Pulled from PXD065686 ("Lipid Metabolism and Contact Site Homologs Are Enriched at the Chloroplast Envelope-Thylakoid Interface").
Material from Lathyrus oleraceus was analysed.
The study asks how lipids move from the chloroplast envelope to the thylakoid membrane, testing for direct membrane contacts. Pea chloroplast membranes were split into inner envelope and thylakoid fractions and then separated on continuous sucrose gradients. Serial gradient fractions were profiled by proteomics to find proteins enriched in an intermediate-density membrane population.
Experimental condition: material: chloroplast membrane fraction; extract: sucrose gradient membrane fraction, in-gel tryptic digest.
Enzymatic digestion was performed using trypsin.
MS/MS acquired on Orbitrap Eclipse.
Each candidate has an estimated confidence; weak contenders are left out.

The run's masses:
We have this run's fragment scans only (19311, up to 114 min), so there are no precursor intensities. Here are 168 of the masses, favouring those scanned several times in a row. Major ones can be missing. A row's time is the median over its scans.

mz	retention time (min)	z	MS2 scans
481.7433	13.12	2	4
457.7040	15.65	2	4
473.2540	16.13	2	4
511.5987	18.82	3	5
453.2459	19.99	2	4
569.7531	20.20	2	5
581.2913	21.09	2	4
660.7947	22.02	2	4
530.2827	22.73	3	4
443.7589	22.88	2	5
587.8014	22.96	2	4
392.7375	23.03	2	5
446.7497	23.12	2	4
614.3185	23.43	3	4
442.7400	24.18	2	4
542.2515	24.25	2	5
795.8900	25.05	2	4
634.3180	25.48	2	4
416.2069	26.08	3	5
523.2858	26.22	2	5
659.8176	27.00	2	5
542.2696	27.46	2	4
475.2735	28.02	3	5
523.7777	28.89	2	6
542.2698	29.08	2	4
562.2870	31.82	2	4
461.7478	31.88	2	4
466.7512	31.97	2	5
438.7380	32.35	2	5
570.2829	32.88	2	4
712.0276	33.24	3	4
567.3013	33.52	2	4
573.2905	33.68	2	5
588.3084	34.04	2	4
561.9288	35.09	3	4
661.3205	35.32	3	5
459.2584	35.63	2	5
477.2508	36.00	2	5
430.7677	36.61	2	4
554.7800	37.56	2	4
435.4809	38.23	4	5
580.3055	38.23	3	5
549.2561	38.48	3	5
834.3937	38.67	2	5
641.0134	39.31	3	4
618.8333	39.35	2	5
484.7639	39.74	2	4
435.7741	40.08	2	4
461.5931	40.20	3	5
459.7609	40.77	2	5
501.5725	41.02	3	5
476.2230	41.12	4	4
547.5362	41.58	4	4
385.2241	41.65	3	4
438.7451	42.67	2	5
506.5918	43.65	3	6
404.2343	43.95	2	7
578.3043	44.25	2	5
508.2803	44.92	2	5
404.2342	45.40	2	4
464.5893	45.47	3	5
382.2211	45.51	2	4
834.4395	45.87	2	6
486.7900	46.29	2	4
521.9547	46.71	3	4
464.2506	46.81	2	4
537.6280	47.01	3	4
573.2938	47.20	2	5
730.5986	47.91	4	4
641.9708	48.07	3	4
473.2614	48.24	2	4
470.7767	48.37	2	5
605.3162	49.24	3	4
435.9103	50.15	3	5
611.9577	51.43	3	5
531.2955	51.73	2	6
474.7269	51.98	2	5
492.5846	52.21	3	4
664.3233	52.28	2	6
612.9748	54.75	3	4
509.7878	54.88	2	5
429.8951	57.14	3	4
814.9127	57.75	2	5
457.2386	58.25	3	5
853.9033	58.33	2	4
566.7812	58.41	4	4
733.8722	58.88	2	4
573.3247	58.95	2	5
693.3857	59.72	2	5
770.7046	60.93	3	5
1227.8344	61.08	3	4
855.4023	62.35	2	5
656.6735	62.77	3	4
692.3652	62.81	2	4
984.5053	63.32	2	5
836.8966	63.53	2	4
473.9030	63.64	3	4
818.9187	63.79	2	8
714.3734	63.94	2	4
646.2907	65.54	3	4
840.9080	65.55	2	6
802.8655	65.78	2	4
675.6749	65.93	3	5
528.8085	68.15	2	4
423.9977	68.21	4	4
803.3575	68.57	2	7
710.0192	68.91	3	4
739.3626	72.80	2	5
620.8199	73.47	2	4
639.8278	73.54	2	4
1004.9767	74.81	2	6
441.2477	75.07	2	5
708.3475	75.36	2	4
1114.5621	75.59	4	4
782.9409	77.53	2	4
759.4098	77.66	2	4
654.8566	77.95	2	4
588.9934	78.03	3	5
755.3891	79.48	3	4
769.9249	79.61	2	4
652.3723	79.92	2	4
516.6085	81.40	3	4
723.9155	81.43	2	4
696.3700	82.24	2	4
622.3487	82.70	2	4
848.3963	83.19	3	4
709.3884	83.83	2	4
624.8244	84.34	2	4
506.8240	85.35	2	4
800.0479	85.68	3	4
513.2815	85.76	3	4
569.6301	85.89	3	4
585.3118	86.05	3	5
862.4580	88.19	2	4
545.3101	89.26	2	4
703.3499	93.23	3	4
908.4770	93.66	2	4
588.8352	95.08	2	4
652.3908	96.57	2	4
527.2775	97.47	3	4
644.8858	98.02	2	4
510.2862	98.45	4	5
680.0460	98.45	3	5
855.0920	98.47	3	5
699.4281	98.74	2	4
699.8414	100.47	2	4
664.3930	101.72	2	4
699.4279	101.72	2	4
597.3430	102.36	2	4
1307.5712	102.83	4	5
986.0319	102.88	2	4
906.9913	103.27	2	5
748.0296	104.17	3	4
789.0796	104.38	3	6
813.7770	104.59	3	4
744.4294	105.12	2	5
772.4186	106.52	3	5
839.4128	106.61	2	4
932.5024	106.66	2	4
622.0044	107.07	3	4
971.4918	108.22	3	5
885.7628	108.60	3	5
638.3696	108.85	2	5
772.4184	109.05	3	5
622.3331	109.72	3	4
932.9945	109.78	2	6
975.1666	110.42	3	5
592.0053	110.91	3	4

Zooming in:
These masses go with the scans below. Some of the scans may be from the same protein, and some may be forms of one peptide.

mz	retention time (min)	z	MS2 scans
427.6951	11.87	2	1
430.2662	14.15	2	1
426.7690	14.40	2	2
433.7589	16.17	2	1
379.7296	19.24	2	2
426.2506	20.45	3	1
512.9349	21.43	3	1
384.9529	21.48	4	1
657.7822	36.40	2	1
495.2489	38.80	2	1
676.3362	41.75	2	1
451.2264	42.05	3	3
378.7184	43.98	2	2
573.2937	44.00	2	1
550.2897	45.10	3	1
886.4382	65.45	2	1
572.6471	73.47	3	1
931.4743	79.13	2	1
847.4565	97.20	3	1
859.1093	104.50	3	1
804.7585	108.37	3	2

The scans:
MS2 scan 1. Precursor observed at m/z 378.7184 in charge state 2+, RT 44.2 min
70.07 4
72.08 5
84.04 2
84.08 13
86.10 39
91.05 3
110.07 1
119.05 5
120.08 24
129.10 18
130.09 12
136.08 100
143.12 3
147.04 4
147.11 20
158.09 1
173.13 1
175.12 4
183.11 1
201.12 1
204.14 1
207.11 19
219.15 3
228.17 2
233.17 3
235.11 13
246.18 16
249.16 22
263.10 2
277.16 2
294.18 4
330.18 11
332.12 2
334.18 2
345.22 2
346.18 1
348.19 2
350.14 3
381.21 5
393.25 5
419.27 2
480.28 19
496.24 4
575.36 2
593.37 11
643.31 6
Peak annotations: nothing assigned
Plausible peptides: unassigned

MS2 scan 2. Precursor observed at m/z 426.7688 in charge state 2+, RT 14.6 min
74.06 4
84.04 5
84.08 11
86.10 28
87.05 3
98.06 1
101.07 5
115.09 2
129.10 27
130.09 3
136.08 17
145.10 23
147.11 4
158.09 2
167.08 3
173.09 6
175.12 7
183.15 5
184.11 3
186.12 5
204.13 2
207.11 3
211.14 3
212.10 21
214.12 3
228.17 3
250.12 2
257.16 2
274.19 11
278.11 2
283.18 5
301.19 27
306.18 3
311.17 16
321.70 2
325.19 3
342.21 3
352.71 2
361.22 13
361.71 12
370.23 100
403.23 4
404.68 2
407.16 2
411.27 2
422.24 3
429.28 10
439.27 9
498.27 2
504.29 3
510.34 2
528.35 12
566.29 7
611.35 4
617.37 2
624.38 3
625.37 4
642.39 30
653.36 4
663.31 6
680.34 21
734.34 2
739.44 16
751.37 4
Peak annotations: 147.11 -> y1, 204.13 -> y2, 301.19 -> y3, 429.28 -> y4, 528.35 -> y5, 642.39 -> y6, 321.70 -> y6^2+, 739.44 -> y7, 370.23 -> y7^2+, 211.14 -> b2, 325.19 -> b3, 129.10 -> y1-18, 130.09 -> y1-17, 186.12 -> y2-18, 283.18 -> y3-18, 411.27 -> y4-18, 625.37 -> y6-17, 361.71 -> y7-17^2+, 183.15 -> a2, 184.11 -> PN-28 internal, 212.10 -> PN internal, 214.12 -> NV internal, 228.17 -> VK internal, 311.17 -> PNV internal, 342.21 -> NVK internal, 439.27 -> PNVK internal, 84.08 -> imm. K-17, 86.10 -> imm. L/I, 87.05 -> imm. N
Plausible peptides:
1) IPNVKPGK 0.99
Probably mixed in: TANYEVR (2+), giving 173.09 -> b2, 175.12 -> y1, 274.19 -> y2, 403.23 -> y3, 566.29 -> y4, 680.34 -> y5, 751.37 -> y6

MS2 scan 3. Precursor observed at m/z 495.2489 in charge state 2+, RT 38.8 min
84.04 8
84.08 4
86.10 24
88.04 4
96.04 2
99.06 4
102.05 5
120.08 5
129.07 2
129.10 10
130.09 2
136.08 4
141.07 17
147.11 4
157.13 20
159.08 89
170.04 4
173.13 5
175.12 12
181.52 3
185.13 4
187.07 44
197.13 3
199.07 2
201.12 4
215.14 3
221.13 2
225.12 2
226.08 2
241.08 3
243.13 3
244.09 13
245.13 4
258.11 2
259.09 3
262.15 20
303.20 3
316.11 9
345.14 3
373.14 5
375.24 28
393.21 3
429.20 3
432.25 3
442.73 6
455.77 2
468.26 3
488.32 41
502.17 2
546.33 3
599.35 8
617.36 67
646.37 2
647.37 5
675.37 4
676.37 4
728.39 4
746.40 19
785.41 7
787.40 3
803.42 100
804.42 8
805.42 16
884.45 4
Peak annotations: 175.12 -> y1, 262.15 -> y2, 375.24 -> y3, 488.32 -> y4, 617.36 -> y5, 746.40 -> y6, 803.42 -> y7, 187.07 -> b2, 244.09 -> b3, 373.14 -> b4, 502.17 -> b5, 245.13 -> y2-17, 599.35 -> y5-18, 728.39 -> y6-18, 785.41 -> y7-18, 393.21 -> y7-18^2+, 226.08 -> b3-18, 88.04 -> a1, 159.08 -> a2, 345.14 -> a4, 129.07 -> AG internal, 173.13 -> LS-28 internal, 201.12 -> LS internal, 215.14 -> EL-28 internal, 225.12 -> EL-18 internal, 241.08 -> EE-18 internal, 243.13 -> EL internal, 258.11 -> AGE internal, 259.09 -> EE internal, 316.11 -> GEE internal, 429.20 -> GEEL internal, 84.04 -> imm. E-18, 86.10 -> imm. L/I, 102.05 -> imm. E
Plausible peptides:
1) DAGEELLSR 0.99

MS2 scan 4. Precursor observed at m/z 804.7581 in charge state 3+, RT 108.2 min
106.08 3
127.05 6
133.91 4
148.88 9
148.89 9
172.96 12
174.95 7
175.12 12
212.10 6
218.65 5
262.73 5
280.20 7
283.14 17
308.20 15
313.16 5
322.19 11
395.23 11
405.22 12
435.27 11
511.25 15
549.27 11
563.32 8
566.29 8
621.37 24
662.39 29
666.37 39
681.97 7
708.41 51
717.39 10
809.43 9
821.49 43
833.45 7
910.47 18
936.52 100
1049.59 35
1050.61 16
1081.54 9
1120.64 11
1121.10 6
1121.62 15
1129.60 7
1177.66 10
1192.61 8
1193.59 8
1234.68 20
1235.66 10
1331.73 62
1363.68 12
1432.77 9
Peak annotations: 175.12 -> y1, 322.19 -> y2, 435.27 -> y3, 621.37 -> y5, 708.41 -> y6, 821.49 -> y7, 936.52 -> y8, 1049.59 -> y9, 1120.64 -> y10, 1177.66 -> y11, 1234.68 -> y12, 1331.73 -> y13, 666.37 -> y13^2+, 1432.77 -> y14, 1121.10 -> y22^2+, 566.29 -> b6, 833.45 -> b9, 1081.54 -> b11, 1363.68 -> b15, 549.27 -> b6-17, 212.10 -> NP internal, 283.14 -> PGGA internal, 308.20 -> PPI internal, 395.23 -> PPIS internal, 511.25 -> PGGAID internal
Plausible peptides:
1) GNPPISPAVM(ox)TPGGAIDLSSVLFR 0.99

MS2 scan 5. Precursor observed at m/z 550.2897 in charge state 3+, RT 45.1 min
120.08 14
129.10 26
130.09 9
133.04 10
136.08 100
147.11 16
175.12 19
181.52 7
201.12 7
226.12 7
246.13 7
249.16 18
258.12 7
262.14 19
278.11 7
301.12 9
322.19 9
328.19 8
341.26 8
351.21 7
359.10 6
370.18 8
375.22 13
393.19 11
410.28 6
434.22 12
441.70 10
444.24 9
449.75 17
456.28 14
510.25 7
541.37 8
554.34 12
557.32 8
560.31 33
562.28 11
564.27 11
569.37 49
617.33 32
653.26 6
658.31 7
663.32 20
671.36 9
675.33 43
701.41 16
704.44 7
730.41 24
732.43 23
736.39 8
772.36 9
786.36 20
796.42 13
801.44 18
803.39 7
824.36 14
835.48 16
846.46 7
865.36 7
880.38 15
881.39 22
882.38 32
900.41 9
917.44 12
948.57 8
Peak annotations: 147.11 -> y1, 262.14 -> y2, 375.22 -> y3, 560.31 -> y5, 675.33 -> y6, 803.39 -> y7, 917.44 -> y8, 341.26 -> b3, 456.28 -> b4, 569.37 -> b5, 732.43 -> b6, 846.46 -> b7, 129.10 -> y1-18, 130.09 -> y1-17, 658.31 -> y6-17, 786.36 -> y7-17, 393.19 -> y7-18^2+, 900.41 -> y8-17, 541.37 -> a5, 704.44 -> a6, 278.11 -> YN internal, 301.12 -> QN(deam)G internal, 328.19 -> IVD internal, 136.08 -> imm. Y
Plausible peptides:
1) KIVDLYNQN(deam)GQIDK 0.98

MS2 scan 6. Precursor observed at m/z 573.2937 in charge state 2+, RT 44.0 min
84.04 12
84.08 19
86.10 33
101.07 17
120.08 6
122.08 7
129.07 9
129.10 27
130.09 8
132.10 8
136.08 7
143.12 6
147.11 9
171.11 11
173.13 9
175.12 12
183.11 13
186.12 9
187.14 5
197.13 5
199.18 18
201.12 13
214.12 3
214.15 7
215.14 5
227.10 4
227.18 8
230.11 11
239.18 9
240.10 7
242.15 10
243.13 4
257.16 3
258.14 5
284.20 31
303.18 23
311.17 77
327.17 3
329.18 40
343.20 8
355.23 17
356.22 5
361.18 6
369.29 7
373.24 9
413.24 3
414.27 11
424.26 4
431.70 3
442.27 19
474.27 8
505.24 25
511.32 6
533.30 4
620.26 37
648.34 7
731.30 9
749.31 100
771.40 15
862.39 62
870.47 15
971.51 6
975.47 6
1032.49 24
Peak annotations: 175.12 -> y1, 303.18 -> y3, 505.24 -> y5, 620.26 -> y6, 749.31 -> y7, 862.39 -> y8, 431.70 -> y8^2+, 975.47 -> y9, 1032.49 -> y10, 171.11 -> b2, 284.20 -> b3, 731.30 -> y7-18, 143.12 -> a2, 101.07 -> GA-28 internal, 129.07 -> GA internal, 199.18 -> LI-28 internal, 215.14 -> IE-28 internal, 227.18 -> LI internal, 243.13 -> IE internal, 356.22 -> LIE internal, 413.24 -> GLIE internal, 84.04 -> imm. E-18, 86.10 -> imm. L/I
Plausible peptides:
1) LGLIEDSDGAR 0.99

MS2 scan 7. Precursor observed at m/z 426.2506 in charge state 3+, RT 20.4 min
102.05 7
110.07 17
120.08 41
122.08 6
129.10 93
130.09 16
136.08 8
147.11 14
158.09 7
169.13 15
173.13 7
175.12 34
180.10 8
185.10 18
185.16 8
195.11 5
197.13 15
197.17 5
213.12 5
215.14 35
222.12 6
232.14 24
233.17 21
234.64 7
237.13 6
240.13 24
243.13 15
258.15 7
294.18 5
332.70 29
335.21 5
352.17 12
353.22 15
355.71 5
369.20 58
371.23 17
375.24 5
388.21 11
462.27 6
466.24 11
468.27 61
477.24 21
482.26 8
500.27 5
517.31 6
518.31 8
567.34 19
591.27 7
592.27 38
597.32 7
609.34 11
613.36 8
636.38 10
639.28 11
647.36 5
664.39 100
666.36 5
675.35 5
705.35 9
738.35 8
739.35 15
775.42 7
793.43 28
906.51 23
Peak annotations: 175.12 -> y1, 232.14 -> y2, 369.20 -> y3, 185.10 -> y3^2+, 468.27 -> y4, 234.64 -> y4^2+, 567.34 -> y5, 664.39 -> y6, 332.70 -> y6^2+, 793.43 -> y7, 906.51 -> y8, 243.13 -> b2, 371.23 -> b3, 613.36 -> b5, 355.71 -> b6^2+, 158.09 -> y1-17, 352.17 -> y3-17, 647.36 -> y6-17, 775.42 -> y7-18, 388.21 -> y7-18^2+, 353.22 -> b3-18, 215.14 -> a2, 169.13 -> PV-28 internal, 197.13 -> PV internal, 237.13 -> VH internal, 240.13 -> EK-18 internal, 258.15 -> EK internal, 500.27 -> EKLE internal, 102.05 -> imm. E, 110.07 -> imm. H
Plausible peptides:
1) IEKLEPVVHGR 0.99

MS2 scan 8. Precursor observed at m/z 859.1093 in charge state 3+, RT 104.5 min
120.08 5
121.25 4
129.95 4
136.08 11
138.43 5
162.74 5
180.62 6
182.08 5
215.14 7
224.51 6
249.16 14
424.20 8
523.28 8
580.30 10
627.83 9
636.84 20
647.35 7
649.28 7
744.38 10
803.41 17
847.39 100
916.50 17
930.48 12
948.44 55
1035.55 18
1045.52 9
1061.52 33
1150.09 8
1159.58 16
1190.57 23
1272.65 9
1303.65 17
Peak annotations: 649.28 -> y6, 847.39 -> y8, 424.20 -> y8^2+, 948.44 -> y9, 1061.52 -> y10, 1190.57 -> y11, 1303.65 -> y12, 803.41 -> b7, 916.50 -> b8, 1045.52 -> b9, 523.28 -> b9^2+, 1159.58 -> b10, 580.30 -> b10^2+, 1272.65 -> b11, 636.84 -> b11^2+, 627.83 -> b11-18^2+, 215.14 -> IT internal
Plausible peptides:
1) GREM(ox)LSLIENLLEITPTTNSGDR 0.90

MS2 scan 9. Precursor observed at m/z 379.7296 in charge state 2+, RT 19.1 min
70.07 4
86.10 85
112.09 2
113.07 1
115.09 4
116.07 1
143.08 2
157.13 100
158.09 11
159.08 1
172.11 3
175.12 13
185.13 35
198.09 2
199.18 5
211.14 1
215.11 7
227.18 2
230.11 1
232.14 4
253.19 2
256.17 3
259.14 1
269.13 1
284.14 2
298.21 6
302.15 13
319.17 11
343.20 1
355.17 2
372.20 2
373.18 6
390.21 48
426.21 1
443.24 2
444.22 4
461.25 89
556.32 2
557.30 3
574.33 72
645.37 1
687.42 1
Peak annotations: 175.12 -> y1, 232.14 -> y2, 319.17 -> y3, 390.21 -> y4, 461.25 -> y5, 574.33 -> y6, 687.42 -> y7, 185.13 -> b2, 298.21 -> b3, 158.09 -> y1-17, 215.11 -> y2-17, 302.15 -> y3-17, 372.20 -> y4-18, 373.18 -> y4-17, 443.24 -> y5-18, 444.22 -> y5-17, 556.32 -> y6-18, 557.30 -> y6-17, 157.13 -> a2, 115.09 -> AA-28 internal, 143.08 -> AA internal, 159.08 -> AS internal, 199.18 -> LL-28 internal, 227.18 -> LL internal, 230.11 -> AAS internal, 256.17 -> LAA internal, 343.20 -> LAAS internal, 86.10 -> imm. L/I, 112.09 -> imm. R-17
Plausible peptides:
1) ALLAASGR 0.99

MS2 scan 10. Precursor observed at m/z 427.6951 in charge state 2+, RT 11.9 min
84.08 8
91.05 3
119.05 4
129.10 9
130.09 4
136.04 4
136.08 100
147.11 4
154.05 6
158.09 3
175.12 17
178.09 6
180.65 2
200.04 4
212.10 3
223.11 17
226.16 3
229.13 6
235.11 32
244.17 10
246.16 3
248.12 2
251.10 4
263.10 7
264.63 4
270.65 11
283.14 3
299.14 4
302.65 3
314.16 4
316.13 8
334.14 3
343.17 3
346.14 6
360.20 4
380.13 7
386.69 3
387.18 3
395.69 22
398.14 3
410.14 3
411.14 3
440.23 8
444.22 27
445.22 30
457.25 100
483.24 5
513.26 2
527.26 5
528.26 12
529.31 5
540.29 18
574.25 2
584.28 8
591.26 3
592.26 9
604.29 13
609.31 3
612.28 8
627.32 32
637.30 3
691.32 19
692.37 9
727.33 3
Peak annotations: 175.12 -> y1, 246.16 -> y2, 360.20 -> y3, 457.25 -> y4, 229.13 -> y4^2+, 604.29 -> y5, 302.65 -> y5^2+, 691.32 -> y6, 251.10 -> b2, 398.14 -> b3, 158.09 -> y1-17, 343.17 -> y3-17, 440.23 -> y4-17, 540.29 -> y5-64, 270.65 -> y5-64^2+, 627.32 -> y6-64, 334.14 -> b3-64, 380.13 -> b3-18, 223.11 -> a2, 212.10 -> PN internal, 283.14 -> PNA internal, 136.08 -> imm. Y
Plausible peptides:
1) YSM(ox)PNAR 0.99

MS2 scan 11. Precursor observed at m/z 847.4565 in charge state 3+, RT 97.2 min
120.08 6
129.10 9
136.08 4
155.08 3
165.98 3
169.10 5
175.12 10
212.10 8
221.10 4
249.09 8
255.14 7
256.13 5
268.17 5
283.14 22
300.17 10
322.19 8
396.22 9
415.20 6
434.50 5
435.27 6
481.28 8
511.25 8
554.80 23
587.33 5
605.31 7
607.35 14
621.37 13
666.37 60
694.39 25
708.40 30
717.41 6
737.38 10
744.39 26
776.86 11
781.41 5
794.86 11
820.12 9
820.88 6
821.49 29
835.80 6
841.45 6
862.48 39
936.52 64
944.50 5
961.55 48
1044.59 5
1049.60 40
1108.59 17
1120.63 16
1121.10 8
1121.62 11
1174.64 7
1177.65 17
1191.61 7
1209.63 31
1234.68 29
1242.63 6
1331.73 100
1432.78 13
Compared with scan 4, the neutral mass is about 128.10 Da heavier. Recurring here: scan 4's y9, y10, y11, y12, y13, y13^2+, y14 and y22^2+. Shifted by that mass: scan 4's b6 to 694.39 (b7 here), b9 to 961.55 (b10 here), b11 to 1209.63 (b12 here).
Peak annotations: 175.12 -> y1, 322.19 -> y2, 435.27 -> y3, 621.37 -> y5, 708.40 -> y6, 821.49 -> y7, 936.52 -> y8, 1049.60 -> y9, 1120.63 -> y10, 1177.65 -> y11, 1234.68 -> y12, 1331.73 -> y13, 666.37 -> y13^2+, 1432.78 -> y14, 1121.10 -> y22^2+, 300.17 -> b3, 607.35 -> b6, 694.39 -> b7, 396.22 -> b8^2+, 862.48 -> b9, 961.55 -> b10, 481.28 -> b10^2+, 1108.59 -> b11, 554.80 -> b11^2+, 1209.63 -> b12, 605.31 -> b12^2+, 781.41 -> y15-18^2+, 169.10 -> b2-17, 283.14 -> b3-17, 1044.59 -> b11-64, 1191.61 -> b12-18, 737.38 -> b16-18^2+, 841.45 -> prec-18^3+, 155.08 -> PG internal, 212.10 -> NP internal, 221.10 -> M(ox)T-28 internal, 249.09 -> M(ox)T internal, 256.13 -> SPA internal, 415.20 -> PAVM(ox) internal, 511.25 -> PGGAID internal, 120.08 -> imm. F
Plausible peptides:
1) KGNPPISPAVM(ox)TPGGAIDLSSVLFR 0.99

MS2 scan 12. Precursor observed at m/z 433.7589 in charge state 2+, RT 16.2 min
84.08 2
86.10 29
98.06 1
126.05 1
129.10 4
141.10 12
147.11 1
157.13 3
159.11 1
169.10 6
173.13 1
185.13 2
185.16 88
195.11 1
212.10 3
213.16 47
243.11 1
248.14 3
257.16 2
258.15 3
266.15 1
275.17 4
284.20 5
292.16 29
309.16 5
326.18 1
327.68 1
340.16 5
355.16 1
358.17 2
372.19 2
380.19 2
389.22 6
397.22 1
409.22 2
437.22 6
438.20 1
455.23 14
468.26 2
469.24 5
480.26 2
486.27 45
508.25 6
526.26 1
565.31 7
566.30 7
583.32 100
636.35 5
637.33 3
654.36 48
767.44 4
Peak annotations: 147.11 -> y1, 275.17 -> y2, 389.22 -> y3, 486.27 -> y4, 583.32 -> y5, 292.16 -> y5^2+, 654.36 -> y6, 327.68 -> y6^2+, 767.44 -> y7, 213.16 -> b2, 284.20 -> b3, 129.10 -> y1-18, 257.16 -> y2-18, 258.15 -> y2-17, 372.19 -> y3-17, 468.26 -> y4-18, 469.24 -> y4-17, 566.30 -> y5-17, 637.33 -> y6-17, 185.16 -> a2, 141.10 -> AP-28 internal, 157.13 -> LA-28 internal, 169.10 -> AP internal, 185.13 -> LA internal, 195.11 -> PP internal, 212.10 -> PN internal, 243.11 -> NQ internal, 266.15 -> APP internal, 309.16 -> PPN internal, 340.16 -> PNQ internal, 380.19 -> APPN internal, 437.22 -> PPNQ internal, 84.08 -> imm. K-17, 86.10 -> imm. L/I
Plausible peptides:
1) VLAPPNQK 0.99

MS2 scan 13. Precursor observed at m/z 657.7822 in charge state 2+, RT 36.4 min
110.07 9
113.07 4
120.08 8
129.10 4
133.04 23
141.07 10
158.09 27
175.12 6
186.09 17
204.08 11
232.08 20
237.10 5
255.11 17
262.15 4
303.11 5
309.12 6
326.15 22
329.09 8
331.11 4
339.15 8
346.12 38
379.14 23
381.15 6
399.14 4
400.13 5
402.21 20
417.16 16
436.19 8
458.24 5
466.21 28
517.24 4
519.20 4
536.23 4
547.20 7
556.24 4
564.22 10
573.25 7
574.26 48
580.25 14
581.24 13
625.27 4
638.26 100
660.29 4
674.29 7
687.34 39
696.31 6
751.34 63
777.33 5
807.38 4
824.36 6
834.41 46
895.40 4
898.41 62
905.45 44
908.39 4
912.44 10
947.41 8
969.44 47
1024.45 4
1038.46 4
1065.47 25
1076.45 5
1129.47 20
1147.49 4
Peak annotations: 175.12 -> y1, 262.15 -> y2, 466.21 -> y4, 581.24 -> y5, 638.26 -> y6, 751.34 -> y7, 898.41 -> y8, 969.44 -> y9, 1129.47 -> y10, 186.09 -> b2, 346.12 -> b3, 417.16 -> b4, 564.22 -> b5, 402.21 -> y4-64, 517.24 -> y5-64, 574.26 -> y6-64, 687.34 -> y7-64, 834.41 -> y8-64, 905.45 -> y9-64, 1065.47 -> y10-64, 556.24 -> y10-18^2+, 329.09 -> b3-17, 399.14 -> b4-18, 400.13 -> b4-17, 547.20 -> b5-17, 158.09 -> a2, 536.23 -> a5, 204.08 -> AC(cam)-28 internal, 232.08 -> AC(cam) internal, 303.11 -> AC(cam)A internal, 379.14 -> C(cam)AF internal, 120.08 -> imm. F, 133.04 -> imm. C(cam)
Plausible peptides:
1) NAC(cam)AFLGDGM(ox)SR 0.99
Probably mixed in: AQHGDAPFAELC(cam)THC(cam)EK (3+), giving 436.19 -> y3, 573.25 -> y4, 580.25 -> b6, 674.29 -> y5, 824.36 -> b8, 895.40 -> b9, 947.41 -> y7, 1024.45 -> b10, 1076.45 -> y8, 1147.49 -> y9

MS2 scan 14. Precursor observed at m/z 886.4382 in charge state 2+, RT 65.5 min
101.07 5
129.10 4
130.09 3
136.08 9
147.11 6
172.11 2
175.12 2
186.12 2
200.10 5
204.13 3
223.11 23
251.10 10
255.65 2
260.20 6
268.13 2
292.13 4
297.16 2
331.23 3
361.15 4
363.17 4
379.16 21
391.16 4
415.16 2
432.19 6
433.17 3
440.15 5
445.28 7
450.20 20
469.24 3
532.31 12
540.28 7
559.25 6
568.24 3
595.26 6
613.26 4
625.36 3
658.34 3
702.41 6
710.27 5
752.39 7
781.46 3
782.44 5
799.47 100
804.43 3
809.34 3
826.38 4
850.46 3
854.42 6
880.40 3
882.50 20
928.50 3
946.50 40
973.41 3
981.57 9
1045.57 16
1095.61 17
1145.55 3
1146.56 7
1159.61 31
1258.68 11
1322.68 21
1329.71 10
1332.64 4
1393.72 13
Peak annotations: 147.11 -> y1, 260.20 -> y2, 331.23 -> y3, 445.28 -> y4, 532.31 -> y5, 702.41 -> y7, 799.47 -> y8, 946.50 -> y9, 1045.57 -> y10, 1159.61 -> y11, 1322.68 -> y12, 1393.72 -> y13, 251.10 -> b2, 379.16 -> b3, 450.20 -> b4, 613.26 -> b5, 826.38 -> b7, 973.41 -> b8, 129.10 -> y1-18, 130.09 -> y1-17, 781.46 -> y8-18, 782.44 -> y8-17, 882.50 -> y9-64, 981.57 -> y10-64, 1095.61 -> y11-64, 1258.68 -> y12-64, 1329.71 -> y13-64, 752.39 -> y14-18^2+, 361.15 -> b3-18, 432.19 -> b4-18, 433.17 -> b4-17, 595.26 -> b5-18, 710.27 -> b6-17, 809.34 -> b7-17, 223.11 -> a2, 172.11 -> QA-28 internal, 200.10 -> QA internal, 292.13 -> YQ internal, 363.17 -> YQA internal, 540.28 -> PGLSNA internal, 101.07 -> imm. Q, 136.08 -> imm. Y
Plausible peptides:
1) SYQAYNVM(ox)PGLSNALK 0.99

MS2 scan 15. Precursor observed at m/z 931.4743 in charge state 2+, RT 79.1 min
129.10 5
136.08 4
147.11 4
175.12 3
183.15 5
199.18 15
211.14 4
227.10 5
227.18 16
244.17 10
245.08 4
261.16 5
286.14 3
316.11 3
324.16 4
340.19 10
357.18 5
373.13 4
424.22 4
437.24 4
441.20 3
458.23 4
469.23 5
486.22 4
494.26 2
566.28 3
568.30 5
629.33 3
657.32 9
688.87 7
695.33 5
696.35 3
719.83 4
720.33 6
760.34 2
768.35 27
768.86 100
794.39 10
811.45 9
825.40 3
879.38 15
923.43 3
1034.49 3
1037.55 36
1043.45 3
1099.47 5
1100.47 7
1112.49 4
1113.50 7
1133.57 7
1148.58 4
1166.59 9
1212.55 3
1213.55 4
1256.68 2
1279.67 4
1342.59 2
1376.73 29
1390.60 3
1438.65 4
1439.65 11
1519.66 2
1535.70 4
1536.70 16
Peak annotations: 147.11 -> y1, 244.17 -> y2, 811.45 -> y7, 1037.55 -> y9, 1166.59 -> y10, 1279.67 -> y11, 1376.73 -> y12, 688.87 -> y12^2+, 357.18 -> b4, 486.22 -> b5, 696.35 -> b7, 825.40 -> b8, 129.10 -> y1-18, 1148.58 -> y10-18, 458.23 -> a5, 286.14 -> GLD internal, 324.16 -> PEP internal, 340.19 -> EPI internal, 437.24 -> PIEP internal, 469.23 -> EPIE internal, 566.28 -> PIEPE internal, 568.30 -> PELEV internal, 695.33 -> PEPELE internal
Plausible peptides:
1) AGLDEPIEPEPELEVPK 0.99

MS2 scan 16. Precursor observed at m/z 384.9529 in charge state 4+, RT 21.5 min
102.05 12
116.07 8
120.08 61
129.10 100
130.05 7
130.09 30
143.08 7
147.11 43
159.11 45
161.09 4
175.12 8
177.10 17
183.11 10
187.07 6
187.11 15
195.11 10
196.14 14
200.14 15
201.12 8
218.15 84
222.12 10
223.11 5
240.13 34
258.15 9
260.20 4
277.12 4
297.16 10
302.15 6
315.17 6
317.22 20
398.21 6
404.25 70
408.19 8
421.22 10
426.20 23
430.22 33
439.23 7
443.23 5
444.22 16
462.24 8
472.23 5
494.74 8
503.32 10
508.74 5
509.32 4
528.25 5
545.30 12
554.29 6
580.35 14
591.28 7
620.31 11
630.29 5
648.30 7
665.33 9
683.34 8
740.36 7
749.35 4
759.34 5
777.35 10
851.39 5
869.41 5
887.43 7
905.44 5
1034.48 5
Peak annotations: 147.11 -> y1, 218.15 -> y2, 317.22 -> y3, 159.11 -> y3^2+, 404.25 -> y4, 503.32 -> y5, 258.15 -> b2, 315.17 -> b3, 905.44 -> b8, 1034.48 -> b9, 129.10 -> y1-18, 130.09 -> y1-17, 200.14 -> y2-18, 201.12 -> y2-17, 240.13 -> b2-18, 297.16 -> b3-18, 426.20 -> b4-18, 554.29 -> b5-18, 683.34 -> b6-18, 740.36 -> b7-18, 887.43 -> b8-18, 508.74 -> b9-18^2+, 102.05 -> a1, 187.07 -> GE internal, 187.11 -> VS internal, 277.12 -> FE internal, 462.24 -> KEGF internal, 120.08 -> imm. F
Plausible peptides:
1) EKGEKEGFEVSVAK 0.99

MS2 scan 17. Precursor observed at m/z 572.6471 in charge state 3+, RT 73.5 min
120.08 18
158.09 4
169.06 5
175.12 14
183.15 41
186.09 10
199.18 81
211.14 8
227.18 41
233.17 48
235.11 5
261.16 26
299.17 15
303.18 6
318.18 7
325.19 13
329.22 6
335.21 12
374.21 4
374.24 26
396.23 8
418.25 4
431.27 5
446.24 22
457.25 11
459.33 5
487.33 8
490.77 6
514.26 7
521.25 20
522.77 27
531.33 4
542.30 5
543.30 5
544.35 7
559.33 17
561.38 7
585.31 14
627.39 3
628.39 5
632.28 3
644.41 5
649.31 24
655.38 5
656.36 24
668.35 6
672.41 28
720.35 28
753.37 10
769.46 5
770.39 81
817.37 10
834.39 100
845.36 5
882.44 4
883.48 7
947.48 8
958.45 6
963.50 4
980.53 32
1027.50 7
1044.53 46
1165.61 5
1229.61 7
Peak annotations: 175.12 -> y1, 303.18 -> y2, 521.25 -> y4, 649.31 -> y5, 720.35 -> y6, 834.39 -> y7, 947.48 -> y8, 1044.53 -> y9, 522.77 -> y9^2+, 1229.61 -> y11, 227.18 -> b2, 374.24 -> b3, 487.33 -> b4, 544.35 -> b5, 672.41 -> b6, 769.46 -> b7, 158.09 -> y1-17, 457.25 -> y4-64, 585.31 -> y5-64, 632.28 -> y5-17, 770.39 -> y7-64, 817.37 -> y7-17, 883.48 -> y8-64, 980.53 -> y9-64, 1027.50 -> y9-17, 490.77 -> y9-64^2+, 514.26 -> y9-17^2+, 1165.61 -> y11-64, 655.38 -> b6-17, 199.18 -> a2, 459.33 -> a4, 644.41 -> a6, 183.15 -> PI-28 internal, 186.09 -> GQ internal, 211.14 -> PI internal, 233.17 -> IF-28 internal, 261.16 -> IF internal, 299.17 -> IGQ internal, 318.18 -> FIG internal, 325.19 -> PIN internal, 396.23 -> IGQP internal, 431.27 -> IFIG internal, 446.24 -> FIGQ internal, 120.08 -> imm. F
Plausible peptides:
1) IIFIGQPINAQM(ox)AQR 0.99

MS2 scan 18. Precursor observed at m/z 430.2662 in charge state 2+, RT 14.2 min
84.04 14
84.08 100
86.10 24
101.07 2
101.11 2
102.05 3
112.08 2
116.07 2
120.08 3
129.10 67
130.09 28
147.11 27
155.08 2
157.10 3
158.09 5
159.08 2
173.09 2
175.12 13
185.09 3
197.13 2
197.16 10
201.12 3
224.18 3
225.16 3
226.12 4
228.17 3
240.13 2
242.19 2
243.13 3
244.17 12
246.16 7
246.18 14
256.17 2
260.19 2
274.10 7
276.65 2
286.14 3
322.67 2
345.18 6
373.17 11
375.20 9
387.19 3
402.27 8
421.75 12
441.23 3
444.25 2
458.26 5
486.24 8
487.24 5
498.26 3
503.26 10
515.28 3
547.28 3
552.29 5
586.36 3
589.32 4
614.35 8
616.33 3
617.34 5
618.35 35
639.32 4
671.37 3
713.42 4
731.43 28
Peak annotations: 147.11 -> y1, 246.18 -> y2, 402.27 -> y4, 618.35 -> y6, 731.43 -> y7, 242.19 -> b2, 458.26 -> b4, 515.28 -> b5, 614.35 -> b6, 713.42 -> b7, 129.10 -> y1-18, 130.09 -> y1-17, 228.17 -> y2-18, 224.18 -> b2-18, 225.16 -> b2-17, 441.23 -> b4-17, 498.26 -> b5-17, 101.11 -> a1, 586.36 -> a6, 421.75 -> prec-17^2+, 256.17 -> GVV internal, 274.10 -> SEG internal, 373.17 -> SEGV internal, 387.19 -> LSEG internal, 84.04 -> imm. E-18, 84.08 -> imm. K-17, 86.10 -> imm. L/I, 102.05 -> imm. E
Plausible peptides:
1) KLSEGVVK 0.99

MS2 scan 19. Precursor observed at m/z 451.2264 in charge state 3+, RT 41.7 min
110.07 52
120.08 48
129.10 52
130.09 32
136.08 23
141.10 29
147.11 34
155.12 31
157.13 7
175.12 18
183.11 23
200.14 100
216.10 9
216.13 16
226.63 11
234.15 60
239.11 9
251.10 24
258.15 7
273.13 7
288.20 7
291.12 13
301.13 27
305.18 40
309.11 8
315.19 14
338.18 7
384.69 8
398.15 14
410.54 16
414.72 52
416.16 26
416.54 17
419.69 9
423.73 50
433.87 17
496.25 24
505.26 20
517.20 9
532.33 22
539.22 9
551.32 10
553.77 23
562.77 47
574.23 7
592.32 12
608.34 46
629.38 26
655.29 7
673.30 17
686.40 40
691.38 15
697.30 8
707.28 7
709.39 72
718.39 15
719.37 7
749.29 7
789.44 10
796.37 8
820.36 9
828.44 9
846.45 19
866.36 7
Peak annotations: 147.11 -> y1, 234.15 -> y2, 305.18 -> y3, 226.63 -> y4^2+, 551.32 -> y5, 608.34 -> y6, 709.39 -> y7, 846.45 -> y8, 423.73 -> y8^2+, 505.26 -> y9^2+, 562.77 -> y10^2+, 129.10 -> y1-18, 130.09 -> y1-17, 216.13 -> y2-18, 691.38 -> y7-18, 828.44 -> y8-18, 414.72 -> y8-18^2+, 496.25 -> y9-18^2+, 553.77 -> y10-18^2+, 200.14 -> a2, 239.11 -> HT internal, 258.15 -> TGV internal, 273.13 -> YH-28 internal, 301.13 -> YH internal, 416.16 -> DYH internal, 517.20 -> DYHT internal, 110.07 -> imm. H, 120.08 -> imm. F, 136.08 -> imm. Y
Plausible peptides:
1) NIDYHTGVFASK 0.99

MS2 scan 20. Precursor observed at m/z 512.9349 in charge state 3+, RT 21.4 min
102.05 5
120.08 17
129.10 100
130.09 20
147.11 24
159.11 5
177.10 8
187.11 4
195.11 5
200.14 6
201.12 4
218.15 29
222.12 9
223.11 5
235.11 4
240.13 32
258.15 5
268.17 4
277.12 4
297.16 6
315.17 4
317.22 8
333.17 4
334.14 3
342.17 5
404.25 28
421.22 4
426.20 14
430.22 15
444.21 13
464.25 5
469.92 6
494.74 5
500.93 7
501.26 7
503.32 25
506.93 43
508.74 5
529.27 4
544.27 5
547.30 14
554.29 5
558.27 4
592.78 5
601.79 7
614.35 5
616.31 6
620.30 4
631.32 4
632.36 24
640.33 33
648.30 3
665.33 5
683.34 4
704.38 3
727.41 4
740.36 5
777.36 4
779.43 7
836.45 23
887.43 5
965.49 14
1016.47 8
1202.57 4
Same neutral mass as scan 16, at another charge and at about the same time. Shared peaks include that scan's b2, b3, y1, y2, y3, y3^2+, y4 and y5.
Peak annotations: 147.11 -> y1, 218.15 -> y2, 317.22 -> y3, 159.11 -> y3^2+, 404.25 -> y4, 503.32 -> y5, 632.36 -> y6, 779.43 -> y7, 836.45 -> y8, 965.49 -> y9, 547.30 -> y10^2+, 640.33 -> y12^2+, 704.38 -> y13^2+, 469.92 -> y13^3+, 258.15 -> b2, 315.17 -> b3, 444.21 -> b4, 129.10 -> y1-18, 130.09 -> y1-17, 200.14 -> y2-18, 201.12 -> y2-17, 614.35 -> y6-18, 631.32 -> y12-18^2+, 240.13 -> b2-18, 297.16 -> b3-18, 426.20 -> b4-18, 554.29 -> b5-18, 683.34 -> b6-18, 342.17 -> b6-18^2+, 740.36 -> b7-18, 887.43 -> b8-18, 1016.47 -> b9-18, 508.74 -> b9-18^2+, 558.27 -> b10-18^2+, 1202.57 -> b11-18, 601.79 -> b11-18^2+, 102.05 -> a1, 506.93 -> prec-18^3+, 187.11 -> VS internal, 277.12 -> FE internal, 334.14 -> EGF internal, 120.08 -> imm. F
Plausible peptides:
1) EKGEKEGFEVSVAK 0.99

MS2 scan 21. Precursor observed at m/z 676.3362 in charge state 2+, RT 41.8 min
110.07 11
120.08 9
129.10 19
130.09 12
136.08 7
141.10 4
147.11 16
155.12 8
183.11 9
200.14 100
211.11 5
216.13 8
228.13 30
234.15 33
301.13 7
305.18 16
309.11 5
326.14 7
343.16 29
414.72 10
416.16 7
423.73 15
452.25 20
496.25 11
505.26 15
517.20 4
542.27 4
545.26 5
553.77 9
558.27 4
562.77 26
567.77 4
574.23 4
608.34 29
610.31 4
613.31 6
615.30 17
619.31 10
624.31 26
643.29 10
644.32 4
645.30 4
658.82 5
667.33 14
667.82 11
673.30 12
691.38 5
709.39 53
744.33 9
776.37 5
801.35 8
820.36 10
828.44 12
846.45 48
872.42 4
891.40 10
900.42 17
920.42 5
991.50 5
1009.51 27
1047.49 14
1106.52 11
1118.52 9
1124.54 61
The same neutral mass as scan 19, at another charge and at about the same time. Shared peaks include that scan's y2, y3, y6, y7, y8, y8^2+, y9^2+ and y10^2+.
Peak annotations: 147.11 -> y1, 234.15 -> y2, 305.18 -> y3, 452.25 -> y4, 608.34 -> y6, 709.39 -> y7, 846.45 -> y8, 423.73 -> y8^2+, 1009.51 -> y9, 505.26 -> y9^2+, 1124.54 -> y10, 562.77 -> y10^2+, 619.31 -> y11^2+, 228.13 -> b2, 343.16 -> b3, 643.29 -> b5, 744.33 -> b6, 801.35 -> b7, 900.42 -> b8, 1047.49 -> b9, 1118.52 -> b10, 129.10 -> y1-18, 130.09 -> y1-17, 216.13 -> y2-18, 691.38 -> y7-18, 828.44 -> y8-18, 414.72 -> y8-18^2+, 991.50 -> y9-18, 496.25 -> y9-18^2+, 1106.52 -> y10-18, 553.77 -> y10-18^2+, 610.31 -> y11-18^2+, 211.11 -> b2-17, 326.14 -> b3-17, 200.14 -> a2, 872.42 -> a8, 667.33 -> prec-18^2+, 667.82 -> prec-17^2+, 301.13 -> YH internal, 416.16 -> DYH internal, 517.20 -> DYHT internal, 110.07 -> imm. H, 120.08 -> imm. F, 136.08 -> imm. Y
Plausible peptides:
1) NIDYHTGVFASK 0.99

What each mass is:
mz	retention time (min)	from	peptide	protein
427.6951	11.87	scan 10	YSM(ox)PNAR	ATP-dependent Clp protease proteolytic subunit (A0A9D4VTQ9)
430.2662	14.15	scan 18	KLSEGVVK	HEMC
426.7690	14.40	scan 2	IPNVKPGK	Preprotein translocase subunit scy2 (A0A9D5AWC1)
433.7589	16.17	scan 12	VLAPPNQK	PsbP C-terminal domain-containing protein (A0A9D4Y203)
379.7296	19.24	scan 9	ALLAASGR	dihydrolipoyl dehydrogenase (A0A9D4X8H0)
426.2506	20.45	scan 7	IEKLEPVVHGR	7-hydroxymethyl chlorophyll a reductase, chloroplastic (A0A9D4W8Y7)
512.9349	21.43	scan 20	EKGEKEGFEVSVAK	dihydrolipoyl dehydrogenase (A0A9D4X8H0)
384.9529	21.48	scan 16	EKGEKEGFEVSVAK	dihydrolipoyl dehydrogenase (A0A9D4X8H0)
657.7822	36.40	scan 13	NAC(cam)AFLGDGM(ox)SR	7-hydroxymethyl chlorophyll a reductase, chloroplastic (A0A9D4W8Y7)
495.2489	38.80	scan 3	DAGEELLSR	HEMC
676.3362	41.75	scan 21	NIDYHTGVFASK	dihydrolipoyl dehydrogenase (A0A9D4X8H0)
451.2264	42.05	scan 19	NIDYHTGVFASK	dihydrolipoyl dehydrogenase (A0A9D4X8H0)
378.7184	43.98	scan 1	unknown	-
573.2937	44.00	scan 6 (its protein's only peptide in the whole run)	LGLIEDSDGAR	arginine--tRNA ligase (A0A9D4YNT1) (rests on one peptide)
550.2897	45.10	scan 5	KIVDLYNQN(deam)GQIDK	7-hydroxymethyl chlorophyll a reductase, chloroplastic (A0A9D4W8Y7)
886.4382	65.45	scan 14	SYQAYNVM(ox)PGLSNALK	Preprotein translocase subunit scy2 (A0A9D5AWC1)
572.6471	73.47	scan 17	IIFIGQPINAQM(ox)AQR	ATP-dependent Clp protease proteolytic subunit (A0A9D4VTQ9)
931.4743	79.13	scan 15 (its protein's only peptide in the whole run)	AGLDEPIEPEPELEVPK	SPP (rests on one peptide)
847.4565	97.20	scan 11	KGNPPISPAVM(ox)TPGGAIDLSSVLFR	ATP-dependent Clp protease proteolytic subunit (A0A9D4VTQ9)
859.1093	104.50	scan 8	GREM(ox)LSLIENLLEITPTTNSGDR	7-hydroxymethyl chlorophyll a reductase, chloroplastic (A0A9D4W8Y7)
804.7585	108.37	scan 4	GNPPISPAVM(ox)TPGGAIDLSSVLFR	ATP-dependent Clp protease proteolytic subunit (A0A9D4VTQ9)

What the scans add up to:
- Scans 2 and 14: 2 peptides of Preprotein translocase subunit scy2 (KIW84_032227, A0A9D5AWC1). These scans cover residues 467-474 and 536-551 of its 555 residues.
- Scans 3 and 18: 2 peptides of Porphobilinogen deaminase, chloroplastic (HEMC, Q43082). These scans cover residues 219-226 and 353-361 of its 369 residues.
- Scans 4, 10, 11 and 17: 4 peptides of ATP-dependent Clp protease proteolytic subunit (KIW84_074315, A0A9D4VTQ9). These scans cover residues 82-106, 109-123 and 193-199 of its 274 residues.
- Scans 5, 7, 8 and 13: 4 peptides of 7-hydroxymethyl chlorophyll a reductase, chloroplastic (KIW84_063495, A0A9D4W8Y7). These scans cover residues 66-88, 329-351 and 432-445 of its 450 residues.
- Scans 9, 16, 19, 20 and 21: 3 peptides of dihydrolipoyl dehydrogenase (KIW84_040884, A0A9D4X8H0). These scans cover residues 130-137, 307-318 and 456-469 of its 566 residues.